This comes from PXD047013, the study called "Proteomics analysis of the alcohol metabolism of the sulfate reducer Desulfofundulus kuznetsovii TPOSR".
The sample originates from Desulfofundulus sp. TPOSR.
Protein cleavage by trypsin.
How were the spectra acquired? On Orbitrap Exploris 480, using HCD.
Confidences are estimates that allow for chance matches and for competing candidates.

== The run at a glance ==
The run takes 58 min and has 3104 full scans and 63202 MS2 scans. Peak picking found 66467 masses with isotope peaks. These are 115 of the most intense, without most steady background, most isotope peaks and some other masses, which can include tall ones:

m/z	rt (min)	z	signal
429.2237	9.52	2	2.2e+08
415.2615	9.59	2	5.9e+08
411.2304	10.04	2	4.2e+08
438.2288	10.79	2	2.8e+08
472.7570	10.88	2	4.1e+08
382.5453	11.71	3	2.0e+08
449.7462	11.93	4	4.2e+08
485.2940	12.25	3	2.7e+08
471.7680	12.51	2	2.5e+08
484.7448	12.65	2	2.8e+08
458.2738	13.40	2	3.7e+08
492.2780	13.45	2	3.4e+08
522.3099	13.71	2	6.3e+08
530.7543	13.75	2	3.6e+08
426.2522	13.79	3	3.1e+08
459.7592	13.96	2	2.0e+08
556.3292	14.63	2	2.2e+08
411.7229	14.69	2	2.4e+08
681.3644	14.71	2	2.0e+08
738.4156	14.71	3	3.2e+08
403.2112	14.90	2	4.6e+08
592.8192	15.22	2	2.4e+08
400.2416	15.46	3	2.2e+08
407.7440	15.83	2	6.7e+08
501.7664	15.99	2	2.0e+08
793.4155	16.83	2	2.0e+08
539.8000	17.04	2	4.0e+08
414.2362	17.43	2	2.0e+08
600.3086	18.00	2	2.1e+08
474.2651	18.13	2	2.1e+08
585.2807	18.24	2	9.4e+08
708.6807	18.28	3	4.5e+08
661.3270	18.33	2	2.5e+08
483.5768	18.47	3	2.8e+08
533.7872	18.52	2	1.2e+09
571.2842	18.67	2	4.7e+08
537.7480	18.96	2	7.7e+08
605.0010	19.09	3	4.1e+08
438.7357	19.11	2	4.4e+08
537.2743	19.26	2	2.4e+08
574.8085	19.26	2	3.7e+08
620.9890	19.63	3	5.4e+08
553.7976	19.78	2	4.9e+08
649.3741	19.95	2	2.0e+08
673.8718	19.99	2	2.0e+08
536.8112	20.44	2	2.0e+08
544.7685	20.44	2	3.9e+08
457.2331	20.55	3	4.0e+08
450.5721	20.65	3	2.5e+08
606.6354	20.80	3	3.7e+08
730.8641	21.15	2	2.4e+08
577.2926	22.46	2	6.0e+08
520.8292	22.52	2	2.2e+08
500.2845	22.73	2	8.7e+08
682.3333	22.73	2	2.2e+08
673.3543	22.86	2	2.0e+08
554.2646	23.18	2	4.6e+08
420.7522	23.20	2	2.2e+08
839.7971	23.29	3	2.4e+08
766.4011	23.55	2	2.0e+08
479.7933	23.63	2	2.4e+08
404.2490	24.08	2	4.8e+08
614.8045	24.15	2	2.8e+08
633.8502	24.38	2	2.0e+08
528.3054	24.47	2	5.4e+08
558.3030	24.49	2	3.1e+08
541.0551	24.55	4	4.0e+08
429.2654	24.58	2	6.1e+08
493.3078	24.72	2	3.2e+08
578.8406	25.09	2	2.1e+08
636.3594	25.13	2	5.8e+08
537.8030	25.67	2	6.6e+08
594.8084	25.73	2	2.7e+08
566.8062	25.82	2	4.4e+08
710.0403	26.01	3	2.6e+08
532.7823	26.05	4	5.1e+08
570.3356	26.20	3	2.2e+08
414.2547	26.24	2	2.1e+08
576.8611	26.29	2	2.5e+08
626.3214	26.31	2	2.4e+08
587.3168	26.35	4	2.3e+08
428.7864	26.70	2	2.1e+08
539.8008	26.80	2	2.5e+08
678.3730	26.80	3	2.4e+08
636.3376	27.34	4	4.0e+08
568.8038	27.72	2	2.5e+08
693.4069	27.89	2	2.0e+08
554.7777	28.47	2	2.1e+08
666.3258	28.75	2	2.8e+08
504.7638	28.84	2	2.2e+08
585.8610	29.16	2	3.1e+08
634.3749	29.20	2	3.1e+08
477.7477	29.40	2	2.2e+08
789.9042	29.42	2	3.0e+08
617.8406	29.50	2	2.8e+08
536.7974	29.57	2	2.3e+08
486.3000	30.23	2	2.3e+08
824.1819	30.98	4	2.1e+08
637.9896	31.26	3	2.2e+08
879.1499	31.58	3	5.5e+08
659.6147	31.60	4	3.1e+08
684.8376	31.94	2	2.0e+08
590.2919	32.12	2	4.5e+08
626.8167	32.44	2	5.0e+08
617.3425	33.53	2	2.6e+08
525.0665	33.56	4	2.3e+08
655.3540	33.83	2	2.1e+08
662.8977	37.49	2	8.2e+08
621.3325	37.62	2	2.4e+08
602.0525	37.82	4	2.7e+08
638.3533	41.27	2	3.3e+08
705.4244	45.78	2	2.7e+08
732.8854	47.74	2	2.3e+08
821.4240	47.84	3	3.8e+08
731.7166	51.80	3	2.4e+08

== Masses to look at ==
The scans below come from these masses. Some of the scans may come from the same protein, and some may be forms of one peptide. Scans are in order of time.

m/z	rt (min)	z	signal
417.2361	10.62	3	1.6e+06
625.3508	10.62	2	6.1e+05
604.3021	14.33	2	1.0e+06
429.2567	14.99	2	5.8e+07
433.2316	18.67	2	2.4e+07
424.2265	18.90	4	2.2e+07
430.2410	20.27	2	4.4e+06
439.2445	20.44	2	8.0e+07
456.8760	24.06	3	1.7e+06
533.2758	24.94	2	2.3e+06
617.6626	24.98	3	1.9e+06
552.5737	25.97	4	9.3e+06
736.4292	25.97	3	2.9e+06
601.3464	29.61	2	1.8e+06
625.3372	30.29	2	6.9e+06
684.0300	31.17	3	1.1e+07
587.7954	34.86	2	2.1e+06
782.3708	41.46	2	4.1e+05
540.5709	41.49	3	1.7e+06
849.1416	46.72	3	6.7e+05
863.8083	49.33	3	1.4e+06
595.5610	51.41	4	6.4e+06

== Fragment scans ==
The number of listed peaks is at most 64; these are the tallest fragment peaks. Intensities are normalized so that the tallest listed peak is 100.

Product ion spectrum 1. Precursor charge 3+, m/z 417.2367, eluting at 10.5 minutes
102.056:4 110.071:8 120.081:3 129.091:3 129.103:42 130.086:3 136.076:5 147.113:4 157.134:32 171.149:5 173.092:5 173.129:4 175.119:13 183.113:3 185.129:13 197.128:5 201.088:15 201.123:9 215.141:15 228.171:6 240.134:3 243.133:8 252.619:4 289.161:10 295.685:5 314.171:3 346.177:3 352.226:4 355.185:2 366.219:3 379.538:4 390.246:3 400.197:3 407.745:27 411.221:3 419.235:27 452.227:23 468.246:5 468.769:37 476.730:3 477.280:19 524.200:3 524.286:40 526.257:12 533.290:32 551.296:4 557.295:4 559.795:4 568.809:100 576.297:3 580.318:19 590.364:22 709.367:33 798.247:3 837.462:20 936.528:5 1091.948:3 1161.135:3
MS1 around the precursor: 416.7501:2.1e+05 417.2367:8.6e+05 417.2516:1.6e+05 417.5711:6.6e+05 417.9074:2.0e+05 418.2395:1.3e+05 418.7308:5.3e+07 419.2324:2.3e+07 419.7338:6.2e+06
Identified fragments: y1 at 175.119, y3 at 289.161, y4 at 452.227, y5 at 580.318, y6 at 709.367, y6++ at 355.185, y7 at 837.462, y7++ at 419.235, y8 at 936.528, y8++ at 468.769, y9++ at 533.290, y10++ at 568.809, y10+++ at 379.538, b2 at 185.129, b3 at 314.171, y6-H2O++ at 346.177, y9-H2O++ at 524.286, a2 at 157.134, int(AE-CO) at 173.092, int(AE) at 201.088, int(VK) at 228.171, imm(E) at 102.056, imm(Y) at 136.076
Match: LAEVKEKYGGR
Assignment confidence: high
Runners-up: nothing close
From: Thiosulfate reductase / polysulfide reductase chain A (SAMN02745219_00144, A0A1M6AHT1, Desulfofundulus thermosubterraneus)

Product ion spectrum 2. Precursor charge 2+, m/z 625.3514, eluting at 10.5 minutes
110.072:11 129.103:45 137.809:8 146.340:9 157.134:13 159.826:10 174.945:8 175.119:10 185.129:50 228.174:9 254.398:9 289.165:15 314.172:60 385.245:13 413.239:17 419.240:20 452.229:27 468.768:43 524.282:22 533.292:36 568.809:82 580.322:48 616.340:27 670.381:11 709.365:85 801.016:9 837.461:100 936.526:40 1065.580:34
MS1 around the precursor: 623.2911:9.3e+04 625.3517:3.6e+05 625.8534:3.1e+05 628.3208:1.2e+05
Same neutral mass as scan 1, at another charge and at about the same time. Shared peaks include scan 1's y5, y6, y7, y7++, y8, y8++, y9++ and y10++.
Identified fragments: y1 at 175.119, y3 at 289.165, y4 at 452.229, y5 at 580.322, y6 at 709.365, y7 at 837.461, y7++ at 419.240, y8 at 936.526, y8++ at 468.768, y9 at 1065.580, y9++ at 533.292, y10++ at 568.809, b2 at 185.129, b3 at 314.172, b4 at 413.239, b6 at 670.381, y9-H2O++ at 524.282, a2 at 157.134, a4 at 385.245, precursor-H2O++ at 616.340, int(VK) at 228.174
Match: LAEVKEKYGGR
Assignment confidence: high
Runners-up: nothing close
From: Thiosulfate reductase / polysulfide reductase chain A (SAMN02745219_00144, A0A1M6AHT1, Desulfofundulus thermosubterraneus)

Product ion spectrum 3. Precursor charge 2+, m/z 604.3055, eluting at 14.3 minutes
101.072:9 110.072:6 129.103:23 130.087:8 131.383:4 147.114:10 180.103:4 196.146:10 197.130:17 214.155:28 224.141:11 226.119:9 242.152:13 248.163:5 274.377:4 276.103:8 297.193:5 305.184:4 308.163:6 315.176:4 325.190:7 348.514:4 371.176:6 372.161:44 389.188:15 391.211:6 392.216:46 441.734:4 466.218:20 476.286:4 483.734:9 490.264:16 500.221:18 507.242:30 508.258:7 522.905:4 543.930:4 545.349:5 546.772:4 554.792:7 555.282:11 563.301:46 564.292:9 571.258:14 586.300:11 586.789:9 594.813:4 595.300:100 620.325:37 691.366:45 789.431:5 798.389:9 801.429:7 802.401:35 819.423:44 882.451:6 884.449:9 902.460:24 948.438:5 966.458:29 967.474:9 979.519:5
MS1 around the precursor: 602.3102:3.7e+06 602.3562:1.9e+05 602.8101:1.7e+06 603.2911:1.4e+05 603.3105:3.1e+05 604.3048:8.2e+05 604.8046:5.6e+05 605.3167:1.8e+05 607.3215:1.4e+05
Identified fragments: y1 at 147.114, y2 at 248.163, y3 at 305.184, y4 at 392.216, y5 at 507.242, y6 at 620.325, y7 at 691.366, y8 at 819.423, y9 at 966.458, y9++ at 483.734, b2 at 242.152, b3 at 389.188, y1-H2O at 129.103, y1-NH3 at 130.087, y8-NH3 at 802.401, y9-CH4SO at 902.460, b2-H2O at 224.141, b3-CH4SO at 325.190, b3-H2O at 371.176, b3-NH3 at 372.161, b4-NH3 at 500.221, b5-NH3 at 571.258, b7-H2O at 798.389, a1 at 101.072, a2 at 214.155, precursor-H2O++ at 595.300, int(M(+15.99)Q) at 276.103
Match: QLM(+15.99)QALDSGTK
Assignment confidence: high
Runners-up: nothing close
From: Thiosulfate reductase / polysulfide reductase chain A (SAMN02745219_00144, A0A1M6AHT1, Desulfofundulus thermosubterraneus)

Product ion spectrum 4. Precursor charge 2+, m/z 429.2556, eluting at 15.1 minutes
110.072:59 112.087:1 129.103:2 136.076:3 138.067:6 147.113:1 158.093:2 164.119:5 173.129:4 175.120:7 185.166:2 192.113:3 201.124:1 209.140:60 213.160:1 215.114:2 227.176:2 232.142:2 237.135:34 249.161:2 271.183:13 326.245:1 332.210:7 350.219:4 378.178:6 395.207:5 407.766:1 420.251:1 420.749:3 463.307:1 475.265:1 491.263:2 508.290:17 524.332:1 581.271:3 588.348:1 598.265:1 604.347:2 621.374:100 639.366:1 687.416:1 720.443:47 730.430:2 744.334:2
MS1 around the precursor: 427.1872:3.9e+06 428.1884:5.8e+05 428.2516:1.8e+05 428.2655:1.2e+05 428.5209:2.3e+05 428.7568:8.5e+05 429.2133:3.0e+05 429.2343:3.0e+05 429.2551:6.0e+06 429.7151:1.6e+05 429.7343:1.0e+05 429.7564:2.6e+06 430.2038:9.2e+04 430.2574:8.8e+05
Identified fragments: y1 at 175.120, y2 at 232.142, y3 at 395.207, y4 at 508.290, y5 at 621.374, y6 at 720.443, b2 at 237.135, b3 at 350.219, b4 at 463.307, y1-NH3 at 158.093, y2-NH3 at 215.114, y3-NH3 at 378.178, y4-NH3 at 491.263, y5-NH3 at 604.347, b3-H2O at 332.210, a2 at 209.140, precursor-H2O++ at 420.251, int(VI-CO) at 185.166, int(VI) at 213.160, int(IL) at 227.176, int(VIL) at 326.245, imm(H) at 110.072, imm(R-NH3) at 112.087, imm(Y) at 136.076
Match: HVILYGR
Assignment confidence: high
Runners-up: nothing close
From: Thiosulfate reductase / polysulfide reductase chain A (SAMN02745219_00144, A0A1M6AHT1, Desulfofundulus thermosubterraneus)

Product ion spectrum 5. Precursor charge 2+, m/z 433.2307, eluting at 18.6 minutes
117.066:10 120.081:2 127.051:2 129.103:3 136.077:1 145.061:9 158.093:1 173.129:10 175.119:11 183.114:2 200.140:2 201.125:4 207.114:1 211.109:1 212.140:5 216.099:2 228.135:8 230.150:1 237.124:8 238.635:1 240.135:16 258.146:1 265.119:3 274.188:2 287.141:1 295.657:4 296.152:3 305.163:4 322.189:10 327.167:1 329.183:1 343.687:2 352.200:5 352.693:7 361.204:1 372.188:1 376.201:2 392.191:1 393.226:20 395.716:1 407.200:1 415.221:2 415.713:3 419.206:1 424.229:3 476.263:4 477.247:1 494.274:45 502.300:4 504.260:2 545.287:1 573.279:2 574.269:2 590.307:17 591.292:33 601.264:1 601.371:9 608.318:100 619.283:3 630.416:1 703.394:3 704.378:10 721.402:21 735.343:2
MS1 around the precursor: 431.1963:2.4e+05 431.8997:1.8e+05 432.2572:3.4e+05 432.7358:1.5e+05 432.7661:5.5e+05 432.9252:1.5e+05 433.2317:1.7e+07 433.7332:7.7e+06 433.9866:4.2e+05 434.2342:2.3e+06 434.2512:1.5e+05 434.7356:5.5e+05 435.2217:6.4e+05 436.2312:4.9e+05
Identified fragments: y1 at 175.119, y2 at 322.189, y3 at 393.226, y4 at 494.274, y5 at 608.318, y6 at 721.402, y6++ at 361.204, b2 at 145.061, b3 at 258.146, b4 at 372.188, y1-NH3 at 158.093, y2-NH3 at 305.163, y3-NH3 at 376.201, y4-H2O at 476.263, y4-NH3 at 477.247, y4-H2O++ at 238.635, y5-H2O at 590.307, y5-NH3 at 591.292, y5-H2O++ at 295.657, y5-NH3++ at 296.152, y6-H2O at 703.394, y6-NH3 at 704.378, y6-H2O++ at 352.200, y6-NH3++ at 352.693, y7-H2O++ at 395.716, b2-H2O at 127.051, b3-H2O at 240.135, a2 at 117.066, a3 at 230.150, precursor-H2O++ at 424.229, int(SL-CO) at 173.129, int(SL-H2O) at 183.114, int(LN-CO) at 200.140, int(SL) at 201.125, int(NT) at 216.099, int(LN) at 228.135, int(LNT) at 329.183, imm(F) at 120.081
Match: GSLNTAFR
Assignment confidence: high
Runners-up: nothing close
From: Thiosulfate reductase / polysulfide reductase chain A (SAMN02745219_00144, A0A1M6AHT1, Desulfofundulus thermosubterraneus)

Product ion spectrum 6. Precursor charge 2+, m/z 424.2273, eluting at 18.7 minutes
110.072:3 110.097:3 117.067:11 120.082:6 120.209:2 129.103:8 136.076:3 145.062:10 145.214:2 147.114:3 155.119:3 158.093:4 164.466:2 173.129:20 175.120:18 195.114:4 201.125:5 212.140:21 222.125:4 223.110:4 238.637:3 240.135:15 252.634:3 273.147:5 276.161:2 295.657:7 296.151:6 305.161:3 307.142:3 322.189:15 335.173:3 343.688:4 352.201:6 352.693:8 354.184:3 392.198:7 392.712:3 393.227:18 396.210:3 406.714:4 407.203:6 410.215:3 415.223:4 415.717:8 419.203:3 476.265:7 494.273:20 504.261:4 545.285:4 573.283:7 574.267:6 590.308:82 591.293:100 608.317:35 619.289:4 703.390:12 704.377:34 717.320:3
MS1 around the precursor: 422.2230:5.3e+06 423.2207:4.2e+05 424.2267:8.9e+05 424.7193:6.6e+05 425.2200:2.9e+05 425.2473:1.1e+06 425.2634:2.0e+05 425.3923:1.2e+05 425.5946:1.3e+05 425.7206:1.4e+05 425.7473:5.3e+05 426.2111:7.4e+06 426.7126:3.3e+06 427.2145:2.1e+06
Identified fragments: no assignments
Match: no confident match

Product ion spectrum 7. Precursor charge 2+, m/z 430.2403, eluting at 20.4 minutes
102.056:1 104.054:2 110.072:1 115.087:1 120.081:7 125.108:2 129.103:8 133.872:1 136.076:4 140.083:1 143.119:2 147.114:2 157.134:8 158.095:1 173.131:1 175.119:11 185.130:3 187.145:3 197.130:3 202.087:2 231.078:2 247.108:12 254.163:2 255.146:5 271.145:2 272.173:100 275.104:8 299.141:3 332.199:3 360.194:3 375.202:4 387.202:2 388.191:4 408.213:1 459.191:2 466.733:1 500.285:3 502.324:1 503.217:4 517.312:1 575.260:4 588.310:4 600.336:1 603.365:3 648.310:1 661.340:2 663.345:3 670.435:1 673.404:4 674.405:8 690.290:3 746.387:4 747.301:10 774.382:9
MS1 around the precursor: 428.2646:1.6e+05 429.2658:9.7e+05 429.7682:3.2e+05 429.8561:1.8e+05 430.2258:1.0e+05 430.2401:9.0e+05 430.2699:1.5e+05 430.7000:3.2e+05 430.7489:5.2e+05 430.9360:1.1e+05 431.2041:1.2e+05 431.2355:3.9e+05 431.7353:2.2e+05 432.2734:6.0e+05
Identified fragments: y1 at 175.119, y2 at 272.173, y3 at 387.202, y4 at 500.285, y5 at 663.345, y6 at 746.387, b2 at 197.130, b3 at 360.194, b5 at 588.310, y1-NH3 at 158.095, y2-H2O at 254.163, y2-NH3 at 255.146, a3 at 332.199, int(T(-18.01)Y) at 247.108, imm(Y) at 136.076
Match: LT(-18.01)YIDPR
Assignment confidence: fairly high
Runners-up: nothing close
From: Thiosulfate reductase / polysulfide reductase chain A (SAMN02745219_00144, A0A1M6AHT1, Desulfofundulus thermosubterraneus)

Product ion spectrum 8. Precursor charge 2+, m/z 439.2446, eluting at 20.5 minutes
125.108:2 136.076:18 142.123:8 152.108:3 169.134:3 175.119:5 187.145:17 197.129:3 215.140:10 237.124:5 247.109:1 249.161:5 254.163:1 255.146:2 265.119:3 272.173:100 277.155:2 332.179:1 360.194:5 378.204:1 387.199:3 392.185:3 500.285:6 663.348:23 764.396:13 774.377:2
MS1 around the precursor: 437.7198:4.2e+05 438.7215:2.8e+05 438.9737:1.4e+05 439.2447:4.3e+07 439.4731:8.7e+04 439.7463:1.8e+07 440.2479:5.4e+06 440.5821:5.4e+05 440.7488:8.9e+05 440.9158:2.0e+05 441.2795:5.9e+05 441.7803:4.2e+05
Relative to scan 7, the neutral mass is about 18.01 Da heavier. Recurring here: that scan's y1, y2, y3, y4 and y5. Shifted by that mass: that scan's b2 to 215.140, b3 to 378.204, y6 to 764.396.
Identified fragments: y1 at 175.119, y2 at 272.173, y3 at 387.199, y4 at 500.285, y5 at 663.348, y5++ at 332.179, y6 at 764.396, b2 at 215.140, b3 at 378.204, y2-H2O at 254.163, y2-NH3 at 255.146, b2-H2O at 197.129, b3-H2O at 360.194, a2 at 187.145, int(TY-CO) at 237.124, int(TY-H2O) at 247.109, int(YI-CO) at 249.161, int(TY) at 265.119, int(YI) at 277.155, int(YID) at 392.185, imm(Y) at 136.076
Match: LTYIDPR
Assignment confidence: high
Runners-up: nothing close
From: Thiosulfate reductase / polysulfide reductase chain A (SAMN02745219_00144, A0A1M6AHT1, Desulfofundulus thermosubterraneus)

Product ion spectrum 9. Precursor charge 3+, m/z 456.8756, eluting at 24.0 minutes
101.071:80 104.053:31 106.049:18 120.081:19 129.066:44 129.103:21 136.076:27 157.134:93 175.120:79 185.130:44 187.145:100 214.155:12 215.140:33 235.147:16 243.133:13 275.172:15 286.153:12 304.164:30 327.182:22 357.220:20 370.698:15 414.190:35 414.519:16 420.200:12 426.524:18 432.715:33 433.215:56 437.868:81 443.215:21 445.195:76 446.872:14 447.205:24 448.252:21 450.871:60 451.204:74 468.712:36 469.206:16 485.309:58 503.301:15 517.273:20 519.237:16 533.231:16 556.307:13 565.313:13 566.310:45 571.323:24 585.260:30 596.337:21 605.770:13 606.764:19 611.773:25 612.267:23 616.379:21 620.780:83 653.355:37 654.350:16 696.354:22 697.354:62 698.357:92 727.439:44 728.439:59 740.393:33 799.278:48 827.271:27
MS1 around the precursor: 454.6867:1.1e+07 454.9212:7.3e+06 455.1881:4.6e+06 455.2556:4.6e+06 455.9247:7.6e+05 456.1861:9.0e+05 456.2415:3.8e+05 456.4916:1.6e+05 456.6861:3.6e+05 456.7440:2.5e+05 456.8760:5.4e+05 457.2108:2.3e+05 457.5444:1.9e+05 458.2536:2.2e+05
Identified fragments: y1 at 175.120, y2 at 304.164, y10++ at 585.260, y11++ at 620.780, y11+++ at 414.190, y12+++ at 437.868, b2 at 129.066, b7 at 556.307, y2-H2O at 286.153, y11-H2O++ at 611.773, y11-NH3++ at 612.267, a2 at 101.071, precursor-H2O+++ at 450.871, precursor-NH3+++ at 451.204
Match: GAAGVSLLNDEER with a calcium ion in place of two protons (+37.947 Da) (unlocalised)
Assignment confidence: low
Runners-up: nothing close
From: Thiosulfate reductase / polysulfide reductase chain A (SAMN02745219_00144, A0A1M6AHT1, Desulfofundulus thermosubterraneus), if the peptide is right

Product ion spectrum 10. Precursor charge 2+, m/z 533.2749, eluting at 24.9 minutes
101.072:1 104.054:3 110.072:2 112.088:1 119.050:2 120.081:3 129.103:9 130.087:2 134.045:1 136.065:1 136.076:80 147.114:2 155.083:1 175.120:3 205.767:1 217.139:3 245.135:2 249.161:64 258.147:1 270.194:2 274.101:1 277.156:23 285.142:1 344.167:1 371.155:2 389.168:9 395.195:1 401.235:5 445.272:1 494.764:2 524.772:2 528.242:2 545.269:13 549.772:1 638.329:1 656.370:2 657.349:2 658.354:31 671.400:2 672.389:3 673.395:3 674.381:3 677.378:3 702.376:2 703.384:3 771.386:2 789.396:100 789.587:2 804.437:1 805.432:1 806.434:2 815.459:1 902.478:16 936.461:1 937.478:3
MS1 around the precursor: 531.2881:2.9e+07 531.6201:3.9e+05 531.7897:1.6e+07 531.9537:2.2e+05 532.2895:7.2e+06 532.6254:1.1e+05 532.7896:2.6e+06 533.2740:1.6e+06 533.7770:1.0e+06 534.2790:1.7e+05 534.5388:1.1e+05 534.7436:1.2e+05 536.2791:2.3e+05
Identified fragments: y1 at 134.045, y4 at 389.168, y5 at 545.269, y6 at 658.354, y7 at 789.396, y8 at 902.478, b2 at 277.156, b5 at 677.378, y3-H2O at 274.101, y4-H2O at 371.155, y5-NH3 at 528.242, y7-H2O at 771.386, a2 at 249.161, int(PG) at 155.083, int(IR) at 270.194, int(MIR) at 401.235, imm(M) at 104.054, imm(R-NH3) at 112.088, imm(Y) at 136.076
Match: YLMIRPGTD
Assignment confidence: high
Runners-up: nothing close
From: Thiosulfate reductase / polysulfide reductase chain A (SAMN02745219_00144, A0A1M6AHT1, Desulfofundulus thermosubterraneus)

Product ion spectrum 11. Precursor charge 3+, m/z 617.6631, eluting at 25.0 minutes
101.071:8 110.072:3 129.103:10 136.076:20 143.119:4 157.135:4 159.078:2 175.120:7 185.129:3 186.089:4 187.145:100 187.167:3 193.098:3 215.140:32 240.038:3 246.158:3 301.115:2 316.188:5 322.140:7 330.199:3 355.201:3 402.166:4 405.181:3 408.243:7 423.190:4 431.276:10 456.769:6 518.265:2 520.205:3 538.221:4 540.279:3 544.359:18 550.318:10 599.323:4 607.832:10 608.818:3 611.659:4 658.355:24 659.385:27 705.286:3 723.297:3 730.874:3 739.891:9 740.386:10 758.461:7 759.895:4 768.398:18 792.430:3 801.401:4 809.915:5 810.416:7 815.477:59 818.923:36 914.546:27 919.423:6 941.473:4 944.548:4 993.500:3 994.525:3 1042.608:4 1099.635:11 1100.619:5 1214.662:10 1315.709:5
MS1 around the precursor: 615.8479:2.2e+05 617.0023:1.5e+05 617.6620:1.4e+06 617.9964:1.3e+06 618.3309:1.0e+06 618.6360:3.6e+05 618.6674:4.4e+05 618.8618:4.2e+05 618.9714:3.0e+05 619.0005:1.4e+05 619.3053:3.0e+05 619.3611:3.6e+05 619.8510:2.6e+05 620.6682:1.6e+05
Identified fragments: no assignments
Match: no reliable match

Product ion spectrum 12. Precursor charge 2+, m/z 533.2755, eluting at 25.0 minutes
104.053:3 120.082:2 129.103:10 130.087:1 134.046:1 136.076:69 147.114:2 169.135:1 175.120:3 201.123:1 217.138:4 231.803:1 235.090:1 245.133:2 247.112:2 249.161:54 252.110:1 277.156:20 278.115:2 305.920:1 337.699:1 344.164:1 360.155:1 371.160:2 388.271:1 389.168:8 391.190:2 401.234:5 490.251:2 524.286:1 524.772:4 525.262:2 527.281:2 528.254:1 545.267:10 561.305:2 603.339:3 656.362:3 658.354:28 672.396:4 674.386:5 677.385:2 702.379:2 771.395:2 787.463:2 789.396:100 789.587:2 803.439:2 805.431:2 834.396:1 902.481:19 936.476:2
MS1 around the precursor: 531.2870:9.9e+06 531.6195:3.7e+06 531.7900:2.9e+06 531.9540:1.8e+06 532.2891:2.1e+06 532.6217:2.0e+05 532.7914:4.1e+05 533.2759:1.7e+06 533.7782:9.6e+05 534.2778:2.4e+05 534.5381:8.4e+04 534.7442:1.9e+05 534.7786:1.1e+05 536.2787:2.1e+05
The same precursor as scan 10 and at about the same time. Shared peaks include that scan's b2, b5, y1, y4, y5, y6, y7 and y8.
Identified fragments: y1 at 134.046, y2 at 235.090, y4 at 389.168, y5 at 545.267, y6 at 658.354, y7 at 789.396, y8 at 902.481, b2 at 277.156, b5 at 677.385, y4-H2O at 371.160, a2 at 249.161, int(LM-CO) at 217.138, int(LM) at 245.133, int(MIR) at 401.234, imm(M) at 104.053, imm(Y) at 136.076
Match: YLMIRPGTD
Assignment confidence: high
Runners-up: nothing close
From: Thiosulfate reductase / polysulfide reductase chain A (SAMN02745219_00144, A0A1M6AHT1, Desulfofundulus thermosubterraneus)

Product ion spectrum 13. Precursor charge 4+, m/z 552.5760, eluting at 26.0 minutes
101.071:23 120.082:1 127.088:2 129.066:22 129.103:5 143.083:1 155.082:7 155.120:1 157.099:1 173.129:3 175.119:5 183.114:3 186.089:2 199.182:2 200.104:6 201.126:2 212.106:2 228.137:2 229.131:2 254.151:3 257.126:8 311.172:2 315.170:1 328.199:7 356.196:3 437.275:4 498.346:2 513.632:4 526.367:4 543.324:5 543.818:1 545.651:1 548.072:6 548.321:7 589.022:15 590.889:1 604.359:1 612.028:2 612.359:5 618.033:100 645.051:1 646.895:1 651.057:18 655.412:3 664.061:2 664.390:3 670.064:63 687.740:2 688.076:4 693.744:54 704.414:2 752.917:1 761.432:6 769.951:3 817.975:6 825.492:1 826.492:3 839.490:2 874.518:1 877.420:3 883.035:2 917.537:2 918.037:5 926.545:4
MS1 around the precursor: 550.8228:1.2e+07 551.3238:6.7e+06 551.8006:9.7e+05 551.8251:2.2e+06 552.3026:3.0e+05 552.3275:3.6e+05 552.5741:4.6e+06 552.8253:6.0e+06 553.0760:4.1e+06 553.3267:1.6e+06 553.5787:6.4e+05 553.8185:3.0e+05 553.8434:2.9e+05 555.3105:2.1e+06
Identified fragments: y1 at 175.119, y4 at 498.346, y8++ at 526.367, y9++ at 590.889, y10++ at 655.412, y10+++ at 437.275, y12++ at 769.951, y12+++ at 513.632, y13++ at 826.492, y14++ at 883.035, y14+++ at 589.022, y15++ at 926.545, y15+++ at 618.033, y16+++ at 651.057, y17+++ at 670.064, y18+++ at 693.744, b2 at 129.066, b3 at 200.104, b4 at 257.126, b5 at 356.196, y10-NH3++ at 646.895, y11-NH3++ at 704.414, y12-NH3++ at 761.432, y13-NH3++ at 817.975, y14-NH3++ at 874.518, y15-H2O++ at 917.537, y15-NH3++ at 918.037, a2 at 101.071, a4 at 229.131, a5 at 328.199, precursor-H2O++++ at 548.072, precursor-NH3++++ at 548.321, int(GV-CO) at 129.103, int(AA) at 143.083, int(GV) at 157.099, int(SL-CO) at 173.129, int(SL-H2O) at 183.114, int(SL) at 201.126, int(LN) at 228.137, int(AGVS) at 315.170
Match: GAAGVSLLNDEERLKRPLIR
Assignment confidence: high
Runners-up: nothing close
From: Thiosulfate reductase / polysulfide reductase chain A (SAMN02745219_00144, A0A1M6AHT1, Desulfofundulus thermosubterraneus)

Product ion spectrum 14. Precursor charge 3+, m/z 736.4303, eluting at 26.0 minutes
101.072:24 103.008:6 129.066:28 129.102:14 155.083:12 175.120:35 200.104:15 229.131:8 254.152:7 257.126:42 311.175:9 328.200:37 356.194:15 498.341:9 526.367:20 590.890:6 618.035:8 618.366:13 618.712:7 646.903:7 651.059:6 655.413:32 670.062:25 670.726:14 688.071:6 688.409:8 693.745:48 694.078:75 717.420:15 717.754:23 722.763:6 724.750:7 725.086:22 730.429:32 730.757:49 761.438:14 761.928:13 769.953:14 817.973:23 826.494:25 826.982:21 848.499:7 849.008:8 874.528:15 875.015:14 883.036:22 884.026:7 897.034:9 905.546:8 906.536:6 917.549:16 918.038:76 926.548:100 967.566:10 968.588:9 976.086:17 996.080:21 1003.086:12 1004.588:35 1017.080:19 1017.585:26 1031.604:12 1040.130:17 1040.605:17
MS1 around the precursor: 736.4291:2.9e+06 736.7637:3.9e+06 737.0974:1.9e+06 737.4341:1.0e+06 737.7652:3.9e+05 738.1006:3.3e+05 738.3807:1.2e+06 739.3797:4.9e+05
Same neutral mass as scan 13, at another charge and at about the same time. The peaks in common include scan 13's y9++, y10++, y12++, y13++, y14++, y15++, y17+++ and y18+++.
Identified fragments: y1 at 175.120, y4 at 498.341, y8++ at 526.367, y9++ at 590.890, y10++ at 655.413, y12++ at 769.953, y13++ at 826.494, y14++ at 883.036, y15++ at 926.548, y16++ at 976.086, y17++ at 1004.588, y17+++ at 670.062, y18++ at 1040.130, y18+++ at 693.745, y19+++ at 717.420, b2 at 129.066, b3 at 200.104, b4 at 257.126, b5 at 356.194, b19++ at 1017.080, y10-NH3++ at 646.903, y12-NH3++ at 761.438, y13-NH3++ at 817.973, y14-NH3++ at 874.528, y15-H2O++ at 917.549, y15-NH3++ at 918.038, y16-NH3++ at 967.566, y17-NH3++ at 996.080, y18-NH3++ at 1031.604, a2 at 101.072, a4 at 229.131, a5 at 328.200, precursor-H2O+++ at 730.429, precursor-NH3+++ at 730.757, y18+++ isotope at 694.078, y19+++ isotope at 717.754, b19++ isotope at 1017.585
Match: GAAGVSLLNDEERLKRPLIR
Assignment confidence: high
Runners-up: nothing close
From: Thiosulfate reductase / polysulfide reductase chain A (SAMN02745219_00144, A0A1M6AHT1, Desulfofundulus thermosubterraneus)

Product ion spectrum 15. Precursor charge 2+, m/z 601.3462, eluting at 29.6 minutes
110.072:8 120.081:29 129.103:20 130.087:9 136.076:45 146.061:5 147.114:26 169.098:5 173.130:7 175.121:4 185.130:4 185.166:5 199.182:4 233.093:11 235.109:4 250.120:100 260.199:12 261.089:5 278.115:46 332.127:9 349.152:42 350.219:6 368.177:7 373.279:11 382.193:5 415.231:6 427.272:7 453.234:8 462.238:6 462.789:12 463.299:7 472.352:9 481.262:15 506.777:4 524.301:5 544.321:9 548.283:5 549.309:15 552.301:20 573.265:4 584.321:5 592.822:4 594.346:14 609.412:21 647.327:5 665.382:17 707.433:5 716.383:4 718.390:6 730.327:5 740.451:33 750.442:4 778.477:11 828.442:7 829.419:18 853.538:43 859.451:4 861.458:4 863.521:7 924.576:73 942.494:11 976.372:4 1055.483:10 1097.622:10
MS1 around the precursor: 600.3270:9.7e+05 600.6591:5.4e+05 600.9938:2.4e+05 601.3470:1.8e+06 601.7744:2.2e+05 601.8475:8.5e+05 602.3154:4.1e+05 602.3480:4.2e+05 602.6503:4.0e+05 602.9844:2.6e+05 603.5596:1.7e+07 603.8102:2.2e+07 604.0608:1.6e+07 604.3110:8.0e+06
Identified fragments: y1 at 147.114, y2 at 260.199, y3 at 373.279, y4 at 472.352, y5 at 609.412, y6 at 740.451, y7 at 853.538, y7++ at 427.272, y8 at 924.576, y8++ at 462.789, y9++ at 544.321, b2 at 278.115, b3 at 349.152, b4 at 462.238, b8 at 942.494, y1-H2O at 129.103, y1-NH3 at 130.087, b2-NH3 at 261.089, b3-NH3 at 332.127, a2 at 250.120, int(AL) at 185.130, int(YA) at 235.109, int(HVI) at 350.219, int(MHV) at 368.177, int(LMH) at 382.193, int(LMHV) at 481.262, imm(H) at 110.072, imm(Y) at 136.076
Match: NYALMHVILK
Assignment confidence: high
Runners-up: nothing close
From: Thiosulfate reductase / polysulfide reductase chain A (SAMN02745219_00144, A0A1M6AHT1, Desulfofundulus thermosubterraneus)

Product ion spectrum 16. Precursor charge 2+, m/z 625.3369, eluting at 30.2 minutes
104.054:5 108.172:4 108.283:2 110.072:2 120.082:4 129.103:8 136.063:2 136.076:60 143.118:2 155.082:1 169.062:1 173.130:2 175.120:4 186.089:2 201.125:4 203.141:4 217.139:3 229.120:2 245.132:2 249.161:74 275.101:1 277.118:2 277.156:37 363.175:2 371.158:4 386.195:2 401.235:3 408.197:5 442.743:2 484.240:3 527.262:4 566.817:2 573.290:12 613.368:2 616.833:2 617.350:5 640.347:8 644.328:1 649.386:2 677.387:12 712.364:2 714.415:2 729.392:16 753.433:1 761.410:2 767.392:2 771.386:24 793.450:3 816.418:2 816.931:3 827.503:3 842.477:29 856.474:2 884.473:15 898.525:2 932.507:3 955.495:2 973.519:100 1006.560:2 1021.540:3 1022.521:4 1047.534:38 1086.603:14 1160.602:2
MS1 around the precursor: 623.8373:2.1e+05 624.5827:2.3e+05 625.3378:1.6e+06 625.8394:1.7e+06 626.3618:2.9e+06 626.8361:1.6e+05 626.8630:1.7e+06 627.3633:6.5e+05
Compared with scan 12, this peptide measures about 184.12 Da heavier. The peaks in common include that scan's b2 and b5. Moved by the same mass: that scan's y4 to 573.290 (y6 here), y5 to 729.392 (y7 here), y6 to 842.477 (y8 here), y7 to 973.519 (y9 here), y8 to 1086.603 (y10 here).
Identified fragments: y2 at 203.141, y6 at 573.290, y7 at 729.392, y8 at 842.477, y9 at 973.519, y10 at 1086.603, b2 at 277.156, b3 at 408.197, b5 at 677.387, b8 at 932.507, b9 at 1047.534, y7-NH3 at 712.364, a2 at 249.161, a5 at 649.386, int(PG) at 155.082, int(DL-CO) at 201.125, int(LM-CO) at 217.139, int(DL) at 229.120, int(LM) at 245.132, int(PGTD) at 371.158, int(MIR) at 401.235, int(PGTDL) at 484.240, imm(M) at 104.054, imm(Y) at 136.076
Match: YLMIRPGTDLA
Assignment confidence: high
Runners-up: nothing close
From: Thiosulfate reductase / polysulfide reductase chain A (SAMN02745219_00144, A0A1M6AHT1, Desulfofundulus thermosubterraneus)

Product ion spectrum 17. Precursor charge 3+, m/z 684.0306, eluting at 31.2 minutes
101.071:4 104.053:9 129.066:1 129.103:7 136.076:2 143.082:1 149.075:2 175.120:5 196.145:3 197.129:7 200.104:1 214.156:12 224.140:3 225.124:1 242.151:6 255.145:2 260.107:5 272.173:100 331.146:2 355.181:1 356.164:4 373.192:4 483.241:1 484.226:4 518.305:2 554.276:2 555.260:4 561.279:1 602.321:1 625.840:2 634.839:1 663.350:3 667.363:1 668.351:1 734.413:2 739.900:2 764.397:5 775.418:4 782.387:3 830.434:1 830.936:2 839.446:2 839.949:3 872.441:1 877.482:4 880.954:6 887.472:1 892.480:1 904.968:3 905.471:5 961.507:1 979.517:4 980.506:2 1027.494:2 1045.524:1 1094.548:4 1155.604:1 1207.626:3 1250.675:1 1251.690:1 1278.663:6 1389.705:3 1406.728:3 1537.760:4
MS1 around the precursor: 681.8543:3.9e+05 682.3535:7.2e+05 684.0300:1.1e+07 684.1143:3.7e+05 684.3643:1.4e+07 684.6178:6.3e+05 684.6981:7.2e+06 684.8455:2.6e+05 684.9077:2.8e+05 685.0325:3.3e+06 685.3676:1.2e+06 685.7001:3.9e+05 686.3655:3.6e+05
Against scan 8, this peptide measures about 1172.60 Da heavier. Recurring here: that scan's y1, y2, y5 and y6.
Identified fragments: y1 at 175.120, y2 at 272.173, y5 at 663.350, y6 at 764.397, y7 at 877.482, y11 at 1250.675, y11++ at 625.840, y13++ at 739.900, y14++ at 775.418, y15++ at 839.446, y16++ at 904.968, y17++ at 961.507, b2 at 242.151, b3 at 373.192, y2-NH3 at 255.145, y15-NH3++ at 830.936, b2-H2O at 224.140, b2-NH3 at 225.124, b3-H2O at 355.181, b3-NH3 at 356.164, b4-H2O at 483.241, b4-NH3 at 484.226, b5-H2O at 554.276, b5-NH3 at 555.260, b6-H2O at 667.363, b6-NH3 at 668.351, b7-H2O at 782.387, b10-H2O at 1027.494, b12-H2O++ at 634.839, b16-H2O++ at 880.954, a1 at 101.071, a2 at 214.156, int(QA) at 200.104, int(MQ) at 260.107, int(MQA) at 331.146, imm(M) at 104.053, imm(Y) at 136.076, y15++ isotope at 839.949, y16++ isotope at 905.471
Match: QLMQALDSGTKLTYIDPR
Assignment confidence: high
Runners-up: nothing close
From: Thiosulfate reductase / polysulfide reductase chain A (SAMN02745219_00144, A0A1M6AHT1, Desulfofundulus thermosubterraneus)

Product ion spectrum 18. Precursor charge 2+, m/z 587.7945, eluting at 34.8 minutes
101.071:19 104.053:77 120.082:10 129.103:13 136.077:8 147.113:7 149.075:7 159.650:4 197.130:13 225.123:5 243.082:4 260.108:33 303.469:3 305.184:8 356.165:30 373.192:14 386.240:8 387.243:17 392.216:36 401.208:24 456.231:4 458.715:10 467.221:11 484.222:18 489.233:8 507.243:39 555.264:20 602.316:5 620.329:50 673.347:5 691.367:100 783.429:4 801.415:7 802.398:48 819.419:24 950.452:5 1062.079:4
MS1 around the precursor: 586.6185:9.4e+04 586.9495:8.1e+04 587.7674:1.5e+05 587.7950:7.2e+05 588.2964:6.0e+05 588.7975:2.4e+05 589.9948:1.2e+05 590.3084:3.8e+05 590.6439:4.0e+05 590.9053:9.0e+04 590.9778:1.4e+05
Compared with scan 3, the neutral mass is about 33.02 Da lighter. The peaks in common include that scan's y1, y3, y4, y5, y6, y7 and y8. Moved by the same mass: scan 3's b3 to 356.165.
Identified fragments: y1 at 147.113, y3 at 305.184, y4 at 392.216, y5 at 507.243, y6 at 620.329, y7 at 691.367, y8 at 819.419, y9 at 950.452, b2 at 225.123, b3 at 356.165, b4 at 484.222, b5 at 555.264, y1-H2O at 129.103, y5-H2O at 489.233, y6-H2O at 602.316, y7-H2O at 673.347, y8-H2O at 801.415, y8-NH3 at 802.398, y8-H2O++ at 401.208, y9-NH3++ at 467.221, a2 at 197.130, a4 at 456.231, int(MQ) at 260.108, int(LMQ) at 373.192, imm(Q) at 101.071, imm(M) at 104.053
Match: (-17.03)-QLMQALDSGTK
Assignment confidence: high
Runners-up: nothing close
From: Thiosulfate reductase / polysulfide reductase chain A (SAMN02745219_00144, A0A1M6AHT1, Desulfofundulus thermosubterraneus)

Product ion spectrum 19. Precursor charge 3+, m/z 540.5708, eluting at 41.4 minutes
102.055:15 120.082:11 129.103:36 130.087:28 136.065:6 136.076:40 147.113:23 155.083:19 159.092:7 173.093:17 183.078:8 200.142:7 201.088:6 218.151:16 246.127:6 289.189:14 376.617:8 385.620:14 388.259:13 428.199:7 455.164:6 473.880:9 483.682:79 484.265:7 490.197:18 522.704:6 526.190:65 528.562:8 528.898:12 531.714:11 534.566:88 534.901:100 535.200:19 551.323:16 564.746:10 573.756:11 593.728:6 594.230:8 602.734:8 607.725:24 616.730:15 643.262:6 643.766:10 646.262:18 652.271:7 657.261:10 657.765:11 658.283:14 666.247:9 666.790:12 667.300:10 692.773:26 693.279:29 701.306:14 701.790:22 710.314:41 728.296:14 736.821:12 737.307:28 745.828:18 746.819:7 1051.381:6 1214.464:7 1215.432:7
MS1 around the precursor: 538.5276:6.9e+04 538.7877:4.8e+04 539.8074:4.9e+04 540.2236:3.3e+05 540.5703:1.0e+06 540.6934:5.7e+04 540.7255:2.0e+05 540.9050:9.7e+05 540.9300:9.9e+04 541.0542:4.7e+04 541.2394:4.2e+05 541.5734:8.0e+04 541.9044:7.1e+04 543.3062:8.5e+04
Identified fragments: y1 at 147.113, y2 at 218.151, y3 at 289.189, y4 at 388.259, y5 at 551.323, y10++ at 573.756, y11++ at 666.790, y12++ at 710.314, y12+++ at 473.880, y13++ at 745.828, b2 at 201.088, y1-H2O at 129.103, y1-NH3 at 130.087, y2-H2O at 200.142, y10-H2O++ at 564.746, y11-NH3++ at 658.283, y12-H2O++ at 701.306, y12-NH3++ at 701.790, y13-H2O++ at 736.821, y13-NH3++ at 737.307, b2-H2O at 183.078, b9-H2O at 1051.381, a1 at 102.055, a2 at 173.093, precursor-H2O+++ at 534.566, precursor-NH3+++ at 534.901, imm(Y) at 136.076, imm(W) at 159.092
Match: EASWEEALDYVAAK and a calcium ion in place of two protons (+37.947 Da), position not fixed by the fragments
Assignment confidence: fairly high
Runners-up: nothing close
From: Thiosulfate reductase / polysulfide reductase chain A (SAMN02745219_00144, A0A1M6AHT1, Desulfofundulus thermosubterraneus)

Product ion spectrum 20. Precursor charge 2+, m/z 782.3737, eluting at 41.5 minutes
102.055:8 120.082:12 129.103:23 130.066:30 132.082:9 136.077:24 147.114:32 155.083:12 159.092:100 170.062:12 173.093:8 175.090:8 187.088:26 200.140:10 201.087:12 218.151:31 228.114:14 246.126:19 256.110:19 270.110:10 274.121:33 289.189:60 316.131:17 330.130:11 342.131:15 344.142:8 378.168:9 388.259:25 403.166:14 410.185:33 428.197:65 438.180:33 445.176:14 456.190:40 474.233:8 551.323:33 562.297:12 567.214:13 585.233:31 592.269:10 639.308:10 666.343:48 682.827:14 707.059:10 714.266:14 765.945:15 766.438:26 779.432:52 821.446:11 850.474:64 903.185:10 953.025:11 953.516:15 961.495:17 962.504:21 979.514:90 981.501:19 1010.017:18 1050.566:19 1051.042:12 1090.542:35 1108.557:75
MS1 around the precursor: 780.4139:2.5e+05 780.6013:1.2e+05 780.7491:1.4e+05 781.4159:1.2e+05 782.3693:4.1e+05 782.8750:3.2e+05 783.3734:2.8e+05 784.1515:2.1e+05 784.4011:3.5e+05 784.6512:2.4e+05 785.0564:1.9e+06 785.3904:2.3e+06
Relative to scan 19, the neutral mass is about 55.96 Da lighter. The peaks in common include scan 19's b2, y1, y2, y3, y4 and y5.
Identified fragments: y1 at 147.114, y2 at 218.151, y3 at 289.189, y4 at 388.259, y5 at 551.323, y6 at 666.343, y7 at 779.432, y8 at 850.474, y9 at 979.514, y10 at 1108.557, b2 at 201.087, b3 at 270.110, b4 at 456.190, b5 at 585.233, b6 at 714.266, y1-H2O at 129.103, y2-H2O at 200.140, y9-H2O at 961.495, y10-H2O at 1090.542, y11-NH3++ at 639.308, b4-H2O at 438.180, b5-H2O at 567.214, a1 at 102.055, a2 at 173.093, a4 at 428.197, int(S(-18.01)W-CO) at 228.114, int(S(-18.01)W) at 256.110, int(WE) at 316.131, int(EEA) at 330.130, int(DYV) at 378.168, int(WEE) at 445.176, imm(Y) at 136.077, imm(W) at 159.092
Match: EAS(-18.01)WEEALDYVAAK
Assignment confidence: medium
Runners-up: nothing close
From: Thiosulfate reductase / polysulfide reductase chain A (SAMN02745219_00144, A0A1M6AHT1, Desulfofundulus thermosubterraneus), if the peptide is right

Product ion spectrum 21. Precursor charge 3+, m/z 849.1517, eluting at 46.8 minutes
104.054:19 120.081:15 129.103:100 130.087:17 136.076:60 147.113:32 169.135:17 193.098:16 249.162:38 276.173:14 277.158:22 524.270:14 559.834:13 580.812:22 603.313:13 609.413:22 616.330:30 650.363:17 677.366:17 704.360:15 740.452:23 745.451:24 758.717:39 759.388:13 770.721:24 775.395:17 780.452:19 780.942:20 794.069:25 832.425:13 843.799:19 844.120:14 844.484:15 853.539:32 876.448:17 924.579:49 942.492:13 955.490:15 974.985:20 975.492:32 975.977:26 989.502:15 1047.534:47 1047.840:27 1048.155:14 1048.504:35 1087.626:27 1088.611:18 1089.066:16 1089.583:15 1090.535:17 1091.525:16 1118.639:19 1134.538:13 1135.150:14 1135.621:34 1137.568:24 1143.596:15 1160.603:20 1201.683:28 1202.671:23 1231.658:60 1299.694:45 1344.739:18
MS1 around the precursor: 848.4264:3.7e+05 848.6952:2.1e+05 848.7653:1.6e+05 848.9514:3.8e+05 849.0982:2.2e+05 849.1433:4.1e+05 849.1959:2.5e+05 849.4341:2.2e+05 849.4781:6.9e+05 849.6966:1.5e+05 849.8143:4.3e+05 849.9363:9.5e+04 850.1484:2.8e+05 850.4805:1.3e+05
Compared with scan 15, this peptide measures about 1343.76 Da heavier. Shared peaks include that scan's y1, y5, y6, y7 and y8.
Identified fragments: y1 at 147.113, y5 at 609.413, y6 at 740.452, y7 at 853.539, y8 at 924.579, y9 at 1087.626, y10 at 1201.683, y20++ at 1135.150, b2 at 277.158, b9 at 1047.534, b9++ at 524.270, b10++ at 580.812, b11 at 1231.658, b11++ at 616.330, b12 at 1344.739, y1-H2O at 129.103, y1-NH3 at 130.087, a2 at 249.162, imm(M) at 104.054, imm(Y) at 136.076
Match: YLMIRPGTDLALNYALMHVILK
Assignment confidence: fairly high
Runners-up: nothing close
From: Thiosulfate reductase / polysulfide reductase chain A (SAMN02745219_00144, A0A1M6AHT1, Desulfofundulus thermosubterraneus)

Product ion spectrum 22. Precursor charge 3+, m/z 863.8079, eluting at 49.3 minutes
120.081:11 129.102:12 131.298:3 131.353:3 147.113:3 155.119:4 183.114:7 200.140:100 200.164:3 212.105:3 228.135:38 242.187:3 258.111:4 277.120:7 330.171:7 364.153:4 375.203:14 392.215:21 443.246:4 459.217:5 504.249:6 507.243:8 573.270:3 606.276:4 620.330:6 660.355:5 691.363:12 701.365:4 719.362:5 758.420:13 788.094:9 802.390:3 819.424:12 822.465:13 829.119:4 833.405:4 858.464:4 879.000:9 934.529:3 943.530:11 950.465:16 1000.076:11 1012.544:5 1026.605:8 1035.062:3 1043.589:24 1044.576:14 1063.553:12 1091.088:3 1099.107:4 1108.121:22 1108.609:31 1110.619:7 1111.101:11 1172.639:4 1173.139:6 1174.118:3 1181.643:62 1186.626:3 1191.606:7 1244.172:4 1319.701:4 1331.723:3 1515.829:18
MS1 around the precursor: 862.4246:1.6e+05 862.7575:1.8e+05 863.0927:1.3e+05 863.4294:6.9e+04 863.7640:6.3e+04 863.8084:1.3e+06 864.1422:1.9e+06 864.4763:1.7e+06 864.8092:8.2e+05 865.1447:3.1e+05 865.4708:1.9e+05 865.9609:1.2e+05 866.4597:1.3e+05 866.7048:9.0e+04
Against scan 3, this peptide measures about 1381.81 Da heavier. The peaks in common include scan 3's y1, y4, y5, y6, y7 and y8.
Identified fragments: y1 at 147.113, y4 at 392.215, y5 at 507.243, y6 at 620.330, y7 at 691.363, y8 at 819.424, y9 at 950.465, y10 at 1063.553, y11 at 1191.606, y12 at 1319.701, y12++ at 660.355, y14 at 1515.829, y14++ at 758.420, y15++ at 822.465, y16++ at 879.000, y17++ at 943.530, y18++ at 1000.076, y19++ at 1043.589, y20++ at 1108.121, y21++ at 1181.643, y21+++ at 788.094, b2 at 228.135, b3 at 375.203, b4 at 504.249, b7 at 833.405, y1-H2O at 129.102, y8-NH3 at 802.390, y17-H2O++ at 934.529, y19-NH3++ at 1035.062, y20-H2O++ at 1099.107, y21-H2O++ at 1172.639, y21-NH3++ at 1173.139, b5-H2O at 573.270, b19-NH3++ at 1091.088, a2 at 200.140, int(LK) at 242.187, int(FE) at 277.120, int(FES) at 364.153, imm(F) at 120.081
Match: NIFESLELKPVKQLMQALDSGTK
Assignment confidence: high
Runners-up: nothing close
From: Thiosulfate reductase / polysulfide reductase chain A (SAMN02745219_00144, A0A1M6AHT1, Desulfofundulus thermosubterraneus)

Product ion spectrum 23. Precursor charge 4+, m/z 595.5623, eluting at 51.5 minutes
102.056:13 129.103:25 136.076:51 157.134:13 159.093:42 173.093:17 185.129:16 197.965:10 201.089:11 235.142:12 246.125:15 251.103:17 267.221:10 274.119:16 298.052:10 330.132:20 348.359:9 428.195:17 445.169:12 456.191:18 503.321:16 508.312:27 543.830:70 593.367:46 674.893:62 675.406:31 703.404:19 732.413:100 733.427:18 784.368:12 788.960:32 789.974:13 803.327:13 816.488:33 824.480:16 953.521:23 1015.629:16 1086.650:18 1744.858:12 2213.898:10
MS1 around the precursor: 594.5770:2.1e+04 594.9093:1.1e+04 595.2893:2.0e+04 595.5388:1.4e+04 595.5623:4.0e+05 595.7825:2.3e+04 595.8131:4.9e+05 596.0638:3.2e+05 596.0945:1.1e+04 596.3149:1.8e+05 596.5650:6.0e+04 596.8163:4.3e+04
Identified fragments: y4 at 503.321, y6 at 703.404, y6+++ at 235.142, y7 at 816.488, y9 at 1015.629, y9++ at 508.312, y10 at 1086.650, y10++ at 543.830, y11++ at 593.367, y12++ at 674.893, y13++ at 732.413, y14++ at 788.960, y15++ at 824.480, y17++ at 953.521, b2 at 201.089, b7 at 803.327, y1-H2O at 129.103, b4-H2O at 456.191, a1 at 102.056, a2 at 173.093, int(AL-CO) at 157.134, int(AL) at 185.129, int(SW-CO) at 246.125, int(SW) at 274.119, int(EEA) at 330.132, imm(Y) at 136.076, imm(W) at 159.093
Match: EASWEEALDYVAAKLAEVKEK
Assignment confidence: high
Runners-up: nothing close
From: Thiosulfate reductase / polysulfide reductase chain A (SAMN02745219_00144, A0A1M6AHT1, Desulfofundulus thermosubterraneus)

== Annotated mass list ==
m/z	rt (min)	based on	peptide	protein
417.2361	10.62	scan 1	LAEVKEKYGGR	Thiosulfate reductase / polysulfide reductase chain A (A0A1M6AHT1)
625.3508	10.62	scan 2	LAEVKEKYGGR	Thiosulfate reductase / polysulfide reductase chain A (A0A1M6AHT1)
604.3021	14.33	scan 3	QLM(+15.99)QALDSGTK	Thiosulfate reductase / polysulfide reductase chain A (A0A1M6AHT1)
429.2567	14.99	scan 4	HVILYGR	Thiosulfate reductase / polysulfide reductase chain A (A0A1M6AHT1)
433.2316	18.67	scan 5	GSLNTAFR	Thiosulfate reductase / polysulfide reductase chain A (A0A1M6AHT1)
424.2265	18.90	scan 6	no label	-
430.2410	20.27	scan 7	LT(-18.01)YIDPR	Thiosulfate reductase / polysulfide reductase chain A (A0A1M6AHT1)
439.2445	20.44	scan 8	LTYIDPR	Thiosulfate reductase / polysulfide reductase chain A (A0A1M6AHT1)
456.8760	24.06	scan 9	GAAGVSLLNDEER, carrying a calcium ion in place of two protons (+37.947 Da) at an undetermined site (only a guess)	Thiosulfate reductase / polysulfide reductase chain A (A0A1M6AHT1), if the peptide is right
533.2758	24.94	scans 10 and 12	YLMIRPGTD	Thiosulfate reductase / polysulfide reductase chain A (A0A1M6AHT1)
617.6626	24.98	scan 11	no label	-
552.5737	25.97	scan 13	GAAGVSLLNDEERLKRPLIR	Thiosulfate reductase / polysulfide reductase chain A (A0A1M6AHT1)
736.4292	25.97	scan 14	GAAGVSLLNDEERLKRPLIR	Thiosulfate reductase / polysulfide reductase chain A (A0A1M6AHT1)
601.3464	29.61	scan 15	NYALMHVILK	Thiosulfate reductase / polysulfide reductase chain A (A0A1M6AHT1)
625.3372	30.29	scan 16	YLMIRPGTDLA	Thiosulfate reductase / polysulfide reductase chain A (A0A1M6AHT1)
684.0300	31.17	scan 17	QLMQALDSGTKLTYIDPR	Thiosulfate reductase / polysulfide reductase chain A (A0A1M6AHT1)
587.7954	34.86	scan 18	(-17.03)-QLMQALDSGTK	Thiosulfate reductase / polysulfide reductase chain A (A0A1M6AHT1)
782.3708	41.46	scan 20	EAS(-18.01)WEEALDYVAAK (uncertain)	Thiosulfate reductase / polysulfide reductase chain A (A0A1M6AHT1), if the peptide is right
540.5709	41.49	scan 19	EASWEEALDYVAAK with a calcium ion in place of two protons (+37.947 Da) (unlocalised)	Thiosulfate reductase / polysulfide reductase chain A (A0A1M6AHT1)
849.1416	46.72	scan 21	YLMIRPGTDLALNYALMHVILK	Thiosulfate reductase / polysulfide reductase chain A (A0A1M6AHT1)
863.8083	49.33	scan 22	NIFESLELKPVKQLMQALDSGTK	Thiosulfate reductase / polysulfide reductase chain A (A0A1M6AHT1)
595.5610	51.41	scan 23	EASWEEALDYVAAKLAEVKEK	Thiosulfate reductase / polysulfide reductase chain A (A0A1M6AHT1)

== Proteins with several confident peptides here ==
- Scans 1, 2, 3, 4, 5, 7, 8, 10, 12, 13, 14, 15, 16, 17, 18, 19, 21, 22 and 23: 14 peptides of Thiosulfate reductase / polysulfide reductase chain A (SAMN02745219_00144, A0A1M6AHT1, Desulfofundulus thermosubterraneus). These scans cover residues 46-65, 76-100, 136-143, 162-198 and 209-230 of its 694 residues. Scans 9 and 20 may belong here too.